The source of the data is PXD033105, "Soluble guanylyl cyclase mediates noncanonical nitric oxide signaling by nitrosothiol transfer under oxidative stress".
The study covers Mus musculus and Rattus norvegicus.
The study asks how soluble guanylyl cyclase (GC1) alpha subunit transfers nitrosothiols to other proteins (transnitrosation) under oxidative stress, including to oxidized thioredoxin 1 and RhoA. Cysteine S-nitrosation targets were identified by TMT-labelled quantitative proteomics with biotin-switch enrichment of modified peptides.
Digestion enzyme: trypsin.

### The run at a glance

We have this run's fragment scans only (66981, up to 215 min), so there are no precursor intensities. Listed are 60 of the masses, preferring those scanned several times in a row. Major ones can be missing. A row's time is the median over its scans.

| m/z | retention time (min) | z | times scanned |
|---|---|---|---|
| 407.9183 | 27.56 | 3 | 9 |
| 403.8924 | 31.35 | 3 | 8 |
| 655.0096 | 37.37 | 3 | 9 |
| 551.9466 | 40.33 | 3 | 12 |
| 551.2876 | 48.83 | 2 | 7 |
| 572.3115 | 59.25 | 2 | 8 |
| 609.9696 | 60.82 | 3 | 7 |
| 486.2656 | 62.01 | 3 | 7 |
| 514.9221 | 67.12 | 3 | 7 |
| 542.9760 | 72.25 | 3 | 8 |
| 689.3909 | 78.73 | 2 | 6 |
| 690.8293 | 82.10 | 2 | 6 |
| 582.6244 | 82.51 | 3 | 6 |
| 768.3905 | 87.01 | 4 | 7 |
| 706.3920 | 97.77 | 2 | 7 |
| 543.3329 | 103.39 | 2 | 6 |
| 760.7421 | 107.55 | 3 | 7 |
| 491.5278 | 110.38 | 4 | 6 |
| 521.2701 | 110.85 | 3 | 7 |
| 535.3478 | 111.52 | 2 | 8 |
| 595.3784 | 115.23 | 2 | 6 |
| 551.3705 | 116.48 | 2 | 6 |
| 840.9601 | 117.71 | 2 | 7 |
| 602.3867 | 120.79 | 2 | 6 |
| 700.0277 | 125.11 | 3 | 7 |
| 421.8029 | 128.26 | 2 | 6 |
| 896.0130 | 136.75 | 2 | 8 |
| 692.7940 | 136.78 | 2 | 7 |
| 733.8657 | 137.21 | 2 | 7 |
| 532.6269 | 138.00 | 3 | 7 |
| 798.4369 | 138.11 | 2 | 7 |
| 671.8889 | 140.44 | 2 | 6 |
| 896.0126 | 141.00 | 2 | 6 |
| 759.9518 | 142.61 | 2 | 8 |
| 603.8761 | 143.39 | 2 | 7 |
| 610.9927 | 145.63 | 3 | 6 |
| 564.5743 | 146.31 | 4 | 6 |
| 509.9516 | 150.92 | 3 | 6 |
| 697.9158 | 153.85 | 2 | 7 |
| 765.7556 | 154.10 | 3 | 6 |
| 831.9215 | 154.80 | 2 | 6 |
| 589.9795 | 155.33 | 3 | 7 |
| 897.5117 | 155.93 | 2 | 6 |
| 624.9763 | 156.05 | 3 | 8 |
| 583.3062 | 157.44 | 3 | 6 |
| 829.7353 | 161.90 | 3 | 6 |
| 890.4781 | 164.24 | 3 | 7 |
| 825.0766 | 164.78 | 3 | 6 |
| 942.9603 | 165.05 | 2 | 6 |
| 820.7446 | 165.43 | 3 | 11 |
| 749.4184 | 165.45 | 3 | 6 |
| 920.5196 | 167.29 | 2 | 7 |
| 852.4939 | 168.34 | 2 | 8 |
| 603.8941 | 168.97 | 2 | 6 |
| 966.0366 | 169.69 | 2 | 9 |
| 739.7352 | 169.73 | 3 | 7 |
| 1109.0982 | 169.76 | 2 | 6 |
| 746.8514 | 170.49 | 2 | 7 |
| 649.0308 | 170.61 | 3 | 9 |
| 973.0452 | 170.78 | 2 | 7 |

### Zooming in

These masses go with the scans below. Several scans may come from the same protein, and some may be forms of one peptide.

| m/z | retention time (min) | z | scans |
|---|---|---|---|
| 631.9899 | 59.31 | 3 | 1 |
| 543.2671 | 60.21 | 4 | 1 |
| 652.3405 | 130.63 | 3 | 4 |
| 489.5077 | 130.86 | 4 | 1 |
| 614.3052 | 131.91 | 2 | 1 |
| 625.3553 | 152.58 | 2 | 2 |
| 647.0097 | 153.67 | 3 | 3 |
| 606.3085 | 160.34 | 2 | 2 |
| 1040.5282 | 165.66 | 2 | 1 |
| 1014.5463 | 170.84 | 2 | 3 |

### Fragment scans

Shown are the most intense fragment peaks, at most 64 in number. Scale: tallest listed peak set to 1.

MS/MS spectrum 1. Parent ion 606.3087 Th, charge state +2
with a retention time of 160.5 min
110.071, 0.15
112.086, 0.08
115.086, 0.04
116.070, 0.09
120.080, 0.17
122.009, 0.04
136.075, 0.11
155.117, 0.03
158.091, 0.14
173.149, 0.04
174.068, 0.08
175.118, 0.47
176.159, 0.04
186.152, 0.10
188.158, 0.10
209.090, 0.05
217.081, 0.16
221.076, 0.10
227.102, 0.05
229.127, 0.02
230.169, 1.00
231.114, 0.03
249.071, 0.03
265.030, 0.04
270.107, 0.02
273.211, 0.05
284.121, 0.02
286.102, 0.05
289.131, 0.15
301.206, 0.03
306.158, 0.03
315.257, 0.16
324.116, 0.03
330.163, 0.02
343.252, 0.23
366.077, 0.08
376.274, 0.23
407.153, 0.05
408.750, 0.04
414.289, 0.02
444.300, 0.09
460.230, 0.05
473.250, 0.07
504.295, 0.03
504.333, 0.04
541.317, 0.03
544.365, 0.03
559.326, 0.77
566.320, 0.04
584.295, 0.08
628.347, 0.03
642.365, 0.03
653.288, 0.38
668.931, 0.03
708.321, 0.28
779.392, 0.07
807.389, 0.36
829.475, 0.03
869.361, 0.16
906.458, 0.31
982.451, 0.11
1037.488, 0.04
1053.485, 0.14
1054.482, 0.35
Explained peaks:
175.118,y1
306.158,y2
504.295,y4
653.288,y5
869.361,y7
343.252,b1
444.300,b2
559.326,b3
708.321,b4
807.389,b5
906.458,b6
1037.488,b7
158.091,y1-NH3
289.131,y2-NH3
541.317,b3-H2O
315.257,a1
779.392,a5
217.081,int. TD
221.076,int. C(+45.99)V-CO
231.114,int. VM
249.071,int. C(+45.99)V
265.030,int. DC(+45.99)
366.077,int. TDC(+45.99)
112.086,imm R-NH3
230.169,tag ion
ID: (+229.16)-LTDC(+45.99)VVMR
How sure: 99%
Could also be: n/a
From: Heterogeneous nuclear ribonucleoproteins A2/B1 (Hnrnpa2b1, A7VJC2, Rattus norvegicus) (or a close relative)

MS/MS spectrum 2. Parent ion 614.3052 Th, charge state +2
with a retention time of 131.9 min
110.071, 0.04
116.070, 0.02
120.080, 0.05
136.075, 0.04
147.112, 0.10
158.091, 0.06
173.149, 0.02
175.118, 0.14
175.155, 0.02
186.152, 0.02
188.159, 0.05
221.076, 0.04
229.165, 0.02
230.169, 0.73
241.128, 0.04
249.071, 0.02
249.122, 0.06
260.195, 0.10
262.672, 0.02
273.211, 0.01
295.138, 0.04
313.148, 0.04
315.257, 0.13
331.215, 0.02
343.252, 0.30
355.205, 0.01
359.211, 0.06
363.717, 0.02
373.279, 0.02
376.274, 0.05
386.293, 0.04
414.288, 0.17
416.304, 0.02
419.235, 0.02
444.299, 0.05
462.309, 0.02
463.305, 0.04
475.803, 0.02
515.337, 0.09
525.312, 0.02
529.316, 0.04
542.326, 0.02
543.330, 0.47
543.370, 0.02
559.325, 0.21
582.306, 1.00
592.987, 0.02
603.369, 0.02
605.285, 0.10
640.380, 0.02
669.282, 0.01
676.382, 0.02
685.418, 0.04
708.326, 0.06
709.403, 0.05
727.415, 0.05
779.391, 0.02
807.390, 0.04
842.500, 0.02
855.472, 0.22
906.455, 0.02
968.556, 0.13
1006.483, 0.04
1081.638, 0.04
Against scan 1, the neutral mass is about 15.99 Da heavier. Recurring here: that scan's b1, b2, b3, b4, b5, b6 and y1. Shifted by that mass: that scan's y5 to 669.282.
Explained peaks:
175.118,y1
669.282,y5
343.252,b1
444.299,b2
559.325,b3
708.326,b4
807.390,b5
906.455,b6
158.091,y1-NH3
605.285,y5-CH4SO
315.257,a1
416.304,a2
779.391,a5
582.306,p-CH4SO(2+)
230.169,tag ion
ID: (+229.16)-LTDC(+45.99)VVM(+15.99)R
How sure: 99%
Could also be: n/a
From: Heterogeneous nuclear ribonucleoproteins A2/B1 (Hnrnpa2b1, A7VJC2, Rattus norvegicus) (or a close relative)

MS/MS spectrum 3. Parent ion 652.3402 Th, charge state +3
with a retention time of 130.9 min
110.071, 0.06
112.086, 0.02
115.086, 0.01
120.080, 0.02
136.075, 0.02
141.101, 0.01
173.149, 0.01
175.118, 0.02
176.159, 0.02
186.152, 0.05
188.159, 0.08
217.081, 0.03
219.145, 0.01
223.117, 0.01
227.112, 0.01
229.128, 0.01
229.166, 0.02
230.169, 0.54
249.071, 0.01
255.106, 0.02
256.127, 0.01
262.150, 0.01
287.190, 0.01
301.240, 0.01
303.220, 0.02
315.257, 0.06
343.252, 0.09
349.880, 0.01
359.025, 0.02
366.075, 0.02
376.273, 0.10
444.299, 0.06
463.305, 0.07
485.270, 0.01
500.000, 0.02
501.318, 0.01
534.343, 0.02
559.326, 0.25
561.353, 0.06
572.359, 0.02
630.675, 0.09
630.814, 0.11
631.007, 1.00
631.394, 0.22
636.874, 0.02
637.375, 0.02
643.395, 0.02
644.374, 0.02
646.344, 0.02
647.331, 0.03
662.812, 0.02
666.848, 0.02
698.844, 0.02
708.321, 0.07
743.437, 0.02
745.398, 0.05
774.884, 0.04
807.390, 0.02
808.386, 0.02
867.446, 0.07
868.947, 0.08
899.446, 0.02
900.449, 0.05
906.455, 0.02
Against scan 2, this peptide measures about 727.40 Da heavier. The peaks in common include that scan's b1, b2, b3, b4, b5 and b6.
Explained peaks:
376.273,y1
463.305,y2
534.343,y3
631.394,y4
698.844,y10(2+)
343.252,b1
444.299,b2
559.326,b3
708.321,b4
807.390,b5
906.455,b6
662.812,b9(2+)
666.848,y10-CH4SO(2+)
315.257,a1
631.007,p-CH4SO(3+)
256.127,int. PAS
366.075,int. TDC(+45.99)
112.086,imm R-NH3
230.169,tag ion
ID: (+229.16)-LTDC(+45.99)VVM(+15.99)RDPASK(+229.16)
How sure: 99%
Could also be: n/a
From: Heterogeneous nuclear ribonucleoproteins A2/B1 (Hnrnpa2b1, A7VJC2, Rattus norvegicus)

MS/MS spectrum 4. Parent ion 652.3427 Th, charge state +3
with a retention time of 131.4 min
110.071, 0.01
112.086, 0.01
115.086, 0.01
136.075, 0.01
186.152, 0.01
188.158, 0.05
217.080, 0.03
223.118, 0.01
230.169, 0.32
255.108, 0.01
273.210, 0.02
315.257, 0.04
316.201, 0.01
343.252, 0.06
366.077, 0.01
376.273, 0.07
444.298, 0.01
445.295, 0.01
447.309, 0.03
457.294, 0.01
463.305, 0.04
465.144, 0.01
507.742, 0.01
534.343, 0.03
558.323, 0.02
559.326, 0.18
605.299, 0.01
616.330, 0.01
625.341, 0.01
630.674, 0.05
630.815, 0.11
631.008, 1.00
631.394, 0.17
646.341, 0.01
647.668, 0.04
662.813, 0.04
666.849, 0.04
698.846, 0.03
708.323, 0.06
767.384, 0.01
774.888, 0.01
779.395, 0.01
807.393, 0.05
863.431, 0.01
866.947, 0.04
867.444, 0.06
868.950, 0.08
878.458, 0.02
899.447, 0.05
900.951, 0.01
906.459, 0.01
The same precursor as scan 3. The peaks in common include scan 3's b5, b6, b9(2+), y1, y2, y3, y4 and y10(2+).
Explained peaks:
376.273,y1
463.305,y2
534.343,y3
631.394,y4
316.201,y4(2+)
698.846,y10(2+)
343.252,b1
444.298,b2
559.326,b3
708.323,b4
807.393,b5
906.459,b6
605.299,b8(2+)
662.813,b9(2+)
445.295,y2-H2O
666.849,y10-CH4SO(2+)
315.257,a1
779.395,a5
878.458,a6
631.008,p-CH4SO(3+)
646.341,p-H2O(3+)
366.077,int. TDC(+45.99)
465.144,int. TDC(+45.99)V
112.086,imm R-NH3
230.169,tag ion
ID: (+229.16)-LTDC(+45.99)VVM(+15.99)RDPASK(+229.16)
How sure: 99%
Could also be: n/a
From: Heterogeneous nuclear ribonucleoproteins A2/B1 (Hnrnpa2b1, A7VJC2, Rattus norvegicus)

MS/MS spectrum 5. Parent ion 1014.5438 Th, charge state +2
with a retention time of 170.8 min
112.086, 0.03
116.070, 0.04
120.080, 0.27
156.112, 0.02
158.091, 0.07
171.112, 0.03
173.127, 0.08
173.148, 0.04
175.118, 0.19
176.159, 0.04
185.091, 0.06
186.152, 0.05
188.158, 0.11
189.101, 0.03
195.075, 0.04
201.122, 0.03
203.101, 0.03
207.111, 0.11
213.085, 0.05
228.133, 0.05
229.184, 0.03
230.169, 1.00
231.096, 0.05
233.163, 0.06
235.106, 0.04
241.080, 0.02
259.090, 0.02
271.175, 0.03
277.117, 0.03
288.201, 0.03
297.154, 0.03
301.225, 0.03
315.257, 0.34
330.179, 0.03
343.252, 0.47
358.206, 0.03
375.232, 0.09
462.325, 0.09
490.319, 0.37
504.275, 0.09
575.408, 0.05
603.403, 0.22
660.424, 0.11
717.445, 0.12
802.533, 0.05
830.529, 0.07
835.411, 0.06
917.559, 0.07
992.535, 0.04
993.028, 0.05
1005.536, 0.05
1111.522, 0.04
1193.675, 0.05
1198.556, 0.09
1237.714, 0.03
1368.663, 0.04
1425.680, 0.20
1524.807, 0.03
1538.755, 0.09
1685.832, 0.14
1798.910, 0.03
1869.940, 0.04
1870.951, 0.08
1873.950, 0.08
Explained peaks:
175.118,y1
288.201,y2
375.232,y3
504.275,y4
835.411,y7
1111.522,y9
1198.556,y10
1368.663,y12
1425.680,y13
1538.755,y14
1685.832,y15
343.252,b1
490.319,b2
603.403,b3
660.424,b4
717.445,b5
830.529,b6
917.559,b7
1193.675,b9
1524.807,b12
158.091,y1-NH3
271.175,y2-NH3
358.206,y3-NH3
315.257,a1
462.325,a2
575.408,a3
802.533,a6
1005.536,p-H2O(2+)
171.112,int. IG
173.127,int. LS-CO
185.091,int. TT-H2O
201.122,int. LS
203.101,int. TT
207.111,int. SF-CO
213.085,int. ET-H2O
228.133,int. IGG
231.096,int. ET
235.106,int. SF
241.080,int. EE-H2O
259.090,int. EE
277.117,int. FE
112.086,imm R-NH3
120.080,imm F
230.169,tag ion
ID: (+229.16)-LFIGGLSFETTEESLR
How sure: 99%
Could also be: n/a
From: Heterogeneous nuclear ribonucleoproteins A2/B1 (Hnrnpa2b1, A7VJC2, Rattus norvegicus)

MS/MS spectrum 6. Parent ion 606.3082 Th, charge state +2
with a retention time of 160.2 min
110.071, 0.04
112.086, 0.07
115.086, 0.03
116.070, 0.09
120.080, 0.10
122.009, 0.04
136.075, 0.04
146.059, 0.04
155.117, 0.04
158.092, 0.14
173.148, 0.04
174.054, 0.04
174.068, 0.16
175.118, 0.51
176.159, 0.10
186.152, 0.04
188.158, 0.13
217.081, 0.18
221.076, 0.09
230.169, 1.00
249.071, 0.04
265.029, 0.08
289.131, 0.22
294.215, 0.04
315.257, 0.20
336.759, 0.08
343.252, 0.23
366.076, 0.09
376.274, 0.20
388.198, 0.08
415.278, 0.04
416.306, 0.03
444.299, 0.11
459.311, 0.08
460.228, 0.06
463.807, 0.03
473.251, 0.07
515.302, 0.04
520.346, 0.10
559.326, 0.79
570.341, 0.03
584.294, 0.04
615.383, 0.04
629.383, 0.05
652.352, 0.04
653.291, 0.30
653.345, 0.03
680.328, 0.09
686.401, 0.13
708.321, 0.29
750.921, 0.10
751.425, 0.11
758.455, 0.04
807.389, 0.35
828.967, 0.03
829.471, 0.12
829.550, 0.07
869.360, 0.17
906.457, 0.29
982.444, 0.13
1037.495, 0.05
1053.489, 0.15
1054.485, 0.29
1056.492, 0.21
The same precursor as scan 1 and at about the same time. Shared peaks include that scan's b3, b4, b5, b6, b7, y1, y5 and y7.
Explained peaks:
175.118,y1
653.291,y5
869.360,y7
343.252,b1
444.299,b2
559.326,b3
708.321,b4
807.389,b5
906.457,b6
1037.495,b7
158.092,y1-NH3
289.131,y2-NH3
388.198,y3-NH3
315.257,a1
416.306,a2
680.328,a4
217.081,int. TD
221.076,int. C(+45.99)V-CO
249.071,int. C(+45.99)V
265.029,int. DC(+45.99)
366.076,int. TDC(+45.99)
112.086,imm R-NH3
230.169,tag ion
ID: (+229.16)-LTDC(+45.99)VVMR
How sure: 99%
Could also be: n/a
From: Heterogeneous nuclear ribonucleoproteins A2/B1 (Hnrnpa2b1, A7VJC2, Rattus norvegicus) (or a close relative)

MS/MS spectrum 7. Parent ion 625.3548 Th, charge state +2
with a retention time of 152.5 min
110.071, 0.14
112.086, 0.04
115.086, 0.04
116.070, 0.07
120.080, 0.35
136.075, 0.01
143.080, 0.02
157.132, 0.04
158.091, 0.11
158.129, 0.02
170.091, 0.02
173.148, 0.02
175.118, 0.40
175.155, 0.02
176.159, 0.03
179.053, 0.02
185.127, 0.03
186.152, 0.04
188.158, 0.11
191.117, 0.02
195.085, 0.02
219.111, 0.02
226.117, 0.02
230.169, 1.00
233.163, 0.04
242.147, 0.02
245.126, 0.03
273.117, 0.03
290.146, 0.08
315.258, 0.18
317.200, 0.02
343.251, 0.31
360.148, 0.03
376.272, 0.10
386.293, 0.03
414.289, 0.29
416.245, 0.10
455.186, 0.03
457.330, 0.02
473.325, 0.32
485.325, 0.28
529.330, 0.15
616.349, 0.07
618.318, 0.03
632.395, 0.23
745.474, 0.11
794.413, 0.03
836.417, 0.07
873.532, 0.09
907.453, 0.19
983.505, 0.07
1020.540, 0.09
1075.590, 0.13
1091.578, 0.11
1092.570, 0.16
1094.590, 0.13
Explained peaks:
175.118,y1
290.146,y2
618.318,y5
836.417,y7
907.453,y8
343.251,b1
414.289,b2
485.325,b3
632.395,b4
745.474,b5
873.532,b6
1075.590,b8
158.091,y1-NH3
273.117,y2-NH3
360.148,y3-NH3
315.258,a1
386.293,a2
457.330,a3
616.349,p-H2O(2+)
115.086,int. AA-CO
143.080,int. AA
191.117,int. AF-CO
219.111,int. AF
242.147,int. LQ
112.086,imm R-NH3
120.080,imm F
230.169,tag ion
ID: (+229.16)-IAAFLQSDR
How sure: 99%
Could also be: n/a
From: Glutathione S-transferase Mu 5 (Gstm5, Q9Z1B2, Rattus norvegicus)

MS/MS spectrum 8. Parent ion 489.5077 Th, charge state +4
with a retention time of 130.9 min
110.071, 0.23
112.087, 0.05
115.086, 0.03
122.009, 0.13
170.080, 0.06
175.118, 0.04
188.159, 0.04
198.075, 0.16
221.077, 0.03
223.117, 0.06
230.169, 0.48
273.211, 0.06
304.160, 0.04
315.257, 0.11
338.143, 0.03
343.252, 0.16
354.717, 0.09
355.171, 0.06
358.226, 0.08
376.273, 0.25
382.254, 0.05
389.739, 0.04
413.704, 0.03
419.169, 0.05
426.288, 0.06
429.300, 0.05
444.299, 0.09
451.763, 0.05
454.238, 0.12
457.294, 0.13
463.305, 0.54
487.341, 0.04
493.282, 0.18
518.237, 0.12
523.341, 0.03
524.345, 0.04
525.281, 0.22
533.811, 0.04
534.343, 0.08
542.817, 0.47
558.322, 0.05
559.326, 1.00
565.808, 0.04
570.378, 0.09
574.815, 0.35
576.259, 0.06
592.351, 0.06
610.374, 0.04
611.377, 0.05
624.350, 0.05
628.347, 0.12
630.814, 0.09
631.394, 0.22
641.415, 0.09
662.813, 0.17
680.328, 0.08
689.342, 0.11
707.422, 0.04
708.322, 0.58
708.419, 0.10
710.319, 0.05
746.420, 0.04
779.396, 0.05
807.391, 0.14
Same neutral mass as scan 3, at another charge and at about the same time. Shared peaks include scan 3's b3, b4, b5, b9(2+), y1, y2, y3 and y4.
Explained peaks:
376.273,y1
463.305,y2
534.343,y3
631.394,y4
746.420,y5
451.763,y6(2+)
525.281,y7(2+)
574.815,y8(2+)
624.350,y9(2+)
343.252,b1
444.299,b2
559.326,b3
708.322,b4
807.391,b5
662.813,b9(2+)
493.282,y7-CH4SO(2+)
542.817,y8-CH4SO(2+)
565.808,y8-H2O(2+)
592.351,y9-CH4SO(2+)
426.288,b2-H2O
315.257,a1
680.328,a4
779.396,a5
419.169,int. M(+15.99)RD
518.237,int. VM(+15.99)RD
112.087,imm R-NH3
230.169,tag ion
ID: (+229.16)-LTDC(+45.99)VVM(+15.99)RDPASK(+229.16)
How sure: 99%
Could also be: n/a
From: Heterogeneous nuclear ribonucleoproteins A2/B1 (Hnrnpa2b1, A7VJC2, Rattus norvegicus)

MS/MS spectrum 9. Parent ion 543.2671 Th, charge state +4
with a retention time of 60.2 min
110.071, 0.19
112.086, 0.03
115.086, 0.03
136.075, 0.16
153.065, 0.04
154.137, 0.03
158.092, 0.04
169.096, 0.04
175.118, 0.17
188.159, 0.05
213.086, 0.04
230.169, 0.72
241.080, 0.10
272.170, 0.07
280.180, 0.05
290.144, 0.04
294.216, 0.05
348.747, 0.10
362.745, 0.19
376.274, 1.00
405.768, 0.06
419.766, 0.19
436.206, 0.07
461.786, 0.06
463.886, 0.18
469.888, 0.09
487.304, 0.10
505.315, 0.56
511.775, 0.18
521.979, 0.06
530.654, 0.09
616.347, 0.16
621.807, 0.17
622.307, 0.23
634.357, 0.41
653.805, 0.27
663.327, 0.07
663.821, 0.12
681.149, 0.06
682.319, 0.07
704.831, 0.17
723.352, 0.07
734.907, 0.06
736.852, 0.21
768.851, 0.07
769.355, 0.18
Explained peaks:
376.274,y1
505.315,y2
634.357,y3
294.216,b1(2+)
362.745,b2(2+)
419.766,b3(2+)
280.180,b3(3+)
653.805,b7(2+)
436.206,b7(3+)
469.888,b8(3+)
768.851,b9(2+)
487.304,y2-H2O
616.347,y3-H2O
110.071,imm H
230.169,tag ion
ID: (+229.16)-K(+229.16)HNM(+15.99)C(+45.99)GDTEEEK(+229.16)
How sure: 99%
Could also be: n/a
From: Glutathione S-transferase Mu 5 (Gstm5, Q9Z1B2, Rattus norvegicus)

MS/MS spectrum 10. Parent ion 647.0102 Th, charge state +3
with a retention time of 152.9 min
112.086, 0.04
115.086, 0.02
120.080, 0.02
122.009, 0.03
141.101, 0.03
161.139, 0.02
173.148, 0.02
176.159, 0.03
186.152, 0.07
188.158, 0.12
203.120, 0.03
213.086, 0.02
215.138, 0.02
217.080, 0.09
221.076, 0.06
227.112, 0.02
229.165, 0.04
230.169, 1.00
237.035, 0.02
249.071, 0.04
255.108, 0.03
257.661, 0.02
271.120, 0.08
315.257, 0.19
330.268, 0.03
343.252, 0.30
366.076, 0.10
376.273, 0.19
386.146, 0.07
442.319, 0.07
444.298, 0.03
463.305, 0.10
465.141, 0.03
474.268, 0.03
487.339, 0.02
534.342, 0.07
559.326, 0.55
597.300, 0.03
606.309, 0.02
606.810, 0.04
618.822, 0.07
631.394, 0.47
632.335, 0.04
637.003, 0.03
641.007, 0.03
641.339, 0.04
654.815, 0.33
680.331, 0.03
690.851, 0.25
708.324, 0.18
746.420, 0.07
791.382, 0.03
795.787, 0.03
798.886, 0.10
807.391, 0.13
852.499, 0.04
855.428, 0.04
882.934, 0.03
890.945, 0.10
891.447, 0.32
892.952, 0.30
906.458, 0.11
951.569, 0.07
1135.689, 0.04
Against scan 3, this peptide measures about 15.99 Da lighter. Shared peaks include that scan's b3, b4, b5, b6, y1, y2, y3 and y4. Shifted by that mass, divided by the ion's charge: scan 3's b9(2+) to 654.815, y10(2+) to 690.851.
Explained peaks:
376.273,y1
463.305,y2
534.342,y3
631.394,y4
746.420,y5
690.851,y10(2+)
798.886,y12(2+)
343.252,b1
444.298,b2
559.326,b3
708.324,b4
807.391,b5
906.458,b6
597.300,b8(2+)
654.815,b9(2+)
315.257,a1
680.331,a4
641.007,p-H2O(3+)
641.339,p-NH3(3+)
213.086,int. DP
217.080,int. TD
221.076,int. C(+45.99)V-CO
249.071,int. C(+45.99)V
366.076,int. TDC(+45.99)
465.141,int. TDC(+45.99)V
112.086,imm R-NH3
230.169,tag ion
ID: (+229.16)-LTDC(+45.99)VVMRDPASK(+229.16)
How sure: 99%
Could also be: n/a
From: Heterogeneous nuclear ribonucleoproteins A2/B1 (Hnrnpa2b1, A7VJC2, Rattus norvegicus)

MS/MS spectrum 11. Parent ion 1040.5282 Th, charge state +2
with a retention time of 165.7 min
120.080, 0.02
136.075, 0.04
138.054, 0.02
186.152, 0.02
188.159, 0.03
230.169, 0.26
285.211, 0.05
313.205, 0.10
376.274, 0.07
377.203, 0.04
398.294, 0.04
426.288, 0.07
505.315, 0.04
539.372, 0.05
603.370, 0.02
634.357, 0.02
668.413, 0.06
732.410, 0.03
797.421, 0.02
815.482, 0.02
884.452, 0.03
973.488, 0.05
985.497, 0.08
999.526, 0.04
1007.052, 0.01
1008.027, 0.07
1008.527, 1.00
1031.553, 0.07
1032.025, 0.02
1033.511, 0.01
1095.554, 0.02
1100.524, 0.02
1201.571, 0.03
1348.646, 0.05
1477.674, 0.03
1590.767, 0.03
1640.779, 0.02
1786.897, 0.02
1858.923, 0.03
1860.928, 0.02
Explained peaks:
376.274,y1
505.315,y2
634.357,y3
797.421,y4
884.452,y5
985.497,y6
1100.524,y7
1201.571,y8
1348.646,y9
1477.674,y10
1590.767,y11
377.203,b1
603.370,b3
732.410,b4
1095.554,b7
426.288,b2-CH4SO
539.372,b3-CH4SO
668.413,b4-CH4SO
815.482,b5-CH4SO
1031.553,b7-CH4SO
1640.779,b12-CH4SO
1008.527,p-CH4SO(2+)
120.080,imm F
136.075,imm Y
230.169,tag ion
ID: (+229.16)-M(+15.99)LLEFTDTSYEEK(+229.16)
How sure: 99%
Could also be: n/a
From: Glutathione S-transferase Mu 5 (Gstm5, Q9Z1B2, Rattus norvegicus)

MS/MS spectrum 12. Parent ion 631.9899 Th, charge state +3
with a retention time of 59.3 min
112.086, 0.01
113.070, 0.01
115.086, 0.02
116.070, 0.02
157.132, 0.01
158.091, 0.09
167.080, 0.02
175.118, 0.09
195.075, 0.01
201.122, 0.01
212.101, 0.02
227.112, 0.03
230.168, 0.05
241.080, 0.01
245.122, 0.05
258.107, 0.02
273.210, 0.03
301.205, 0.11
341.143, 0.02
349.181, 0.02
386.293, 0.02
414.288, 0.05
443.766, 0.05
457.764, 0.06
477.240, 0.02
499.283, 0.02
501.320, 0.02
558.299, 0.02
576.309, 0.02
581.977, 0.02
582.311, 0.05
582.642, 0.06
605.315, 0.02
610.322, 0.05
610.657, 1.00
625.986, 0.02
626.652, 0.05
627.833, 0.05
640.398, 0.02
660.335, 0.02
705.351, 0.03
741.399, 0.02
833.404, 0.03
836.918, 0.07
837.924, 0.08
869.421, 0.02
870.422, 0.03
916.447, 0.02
Explained peaks:
175.118,y1
349.181,y3
477.240,y4
576.309,y5
705.351,y6
833.404,y7
301.205,b1
414.288,b2
501.320,b3
457.764,b6(2+)
158.091,y1-NH3
245.122,y2-NH3
558.299,y5-H2O
916.447,y8-CH4SO
640.398,b4-NH3
273.210,a1
386.293,a2
610.657,p-CH4SO(3+)
625.986,p-H2O(3+)
112.086,imm R-NH3
230.168,tag ion
ID: (+229.16)-ALSRQEM(+15.99)QEVQSSR
How sure: 99%
Could also be: n/a
From: Heterogeneous nuclear ribonucleoproteins A2/B1 (Hnrnpa2b1, A7VJC2, Rattus norvegicus)

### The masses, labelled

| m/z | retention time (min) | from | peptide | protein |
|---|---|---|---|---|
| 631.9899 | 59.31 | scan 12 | (+229.16)-ALSRQEM(+15.99)QEVQSSR | Hnrnpa2b1 |
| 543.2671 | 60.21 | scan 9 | (+229.16)-K(+229.16)HNM(+15.99)C(+45.99)GDTEEEK(+229.16) | Gstm5 |
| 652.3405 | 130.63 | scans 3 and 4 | (+229.16)-LTDC(+45.99)VVM(+15.99)RDPASK(+229.16) | Hnrnpa2b1 |
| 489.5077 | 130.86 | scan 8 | (+229.16)-LTDC(+45.99)VVM(+15.99)RDPASK(+229.16) | Hnrnpa2b1 |
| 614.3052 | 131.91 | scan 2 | (+229.16)-LTDC(+45.99)VVM(+15.99)R | Hnrnpa2b1 (or a close relative) |
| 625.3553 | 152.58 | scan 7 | (+229.16)-IAAFLQSDR | Gstm5 |
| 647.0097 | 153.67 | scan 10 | (+229.16)-LTDC(+45.99)VVMRDPASK(+229.16) | Hnrnpa2b1 |
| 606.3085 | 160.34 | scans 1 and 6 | (+229.16)-LTDC(+45.99)VVMR | Hnrnpa2b1 (or a close relative) |
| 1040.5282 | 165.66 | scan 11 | (+229.16)-M(+15.99)LLEFTDTSYEEK(+229.16) | Gstm5 |
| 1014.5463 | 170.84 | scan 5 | (+229.16)-LFIGGLSFETTEESLR | Hnrnpa2b1 |

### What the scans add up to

- Scans 1, 2, 3, 4, 5, 6, 8, 10 and 12: 4 peptides of Heterogeneous nuclear ribonucleoproteins A2/B1 (Hnrnpa2b1, A7VJC2, Rattus norvegicus). These scans cover residues 23-38, 47-59 and 187-200 of its 353 residues. 1 of the peptides could also come from a close relative.
- Scans 7, 9 and 11: 3 peptides of Glutathione S-transferase Mu 5 (Gstm5, Q9Z1B2, Rattus norvegicus). These scans cover residues 23-35, 87-98 and 198-206 of its 225 residues.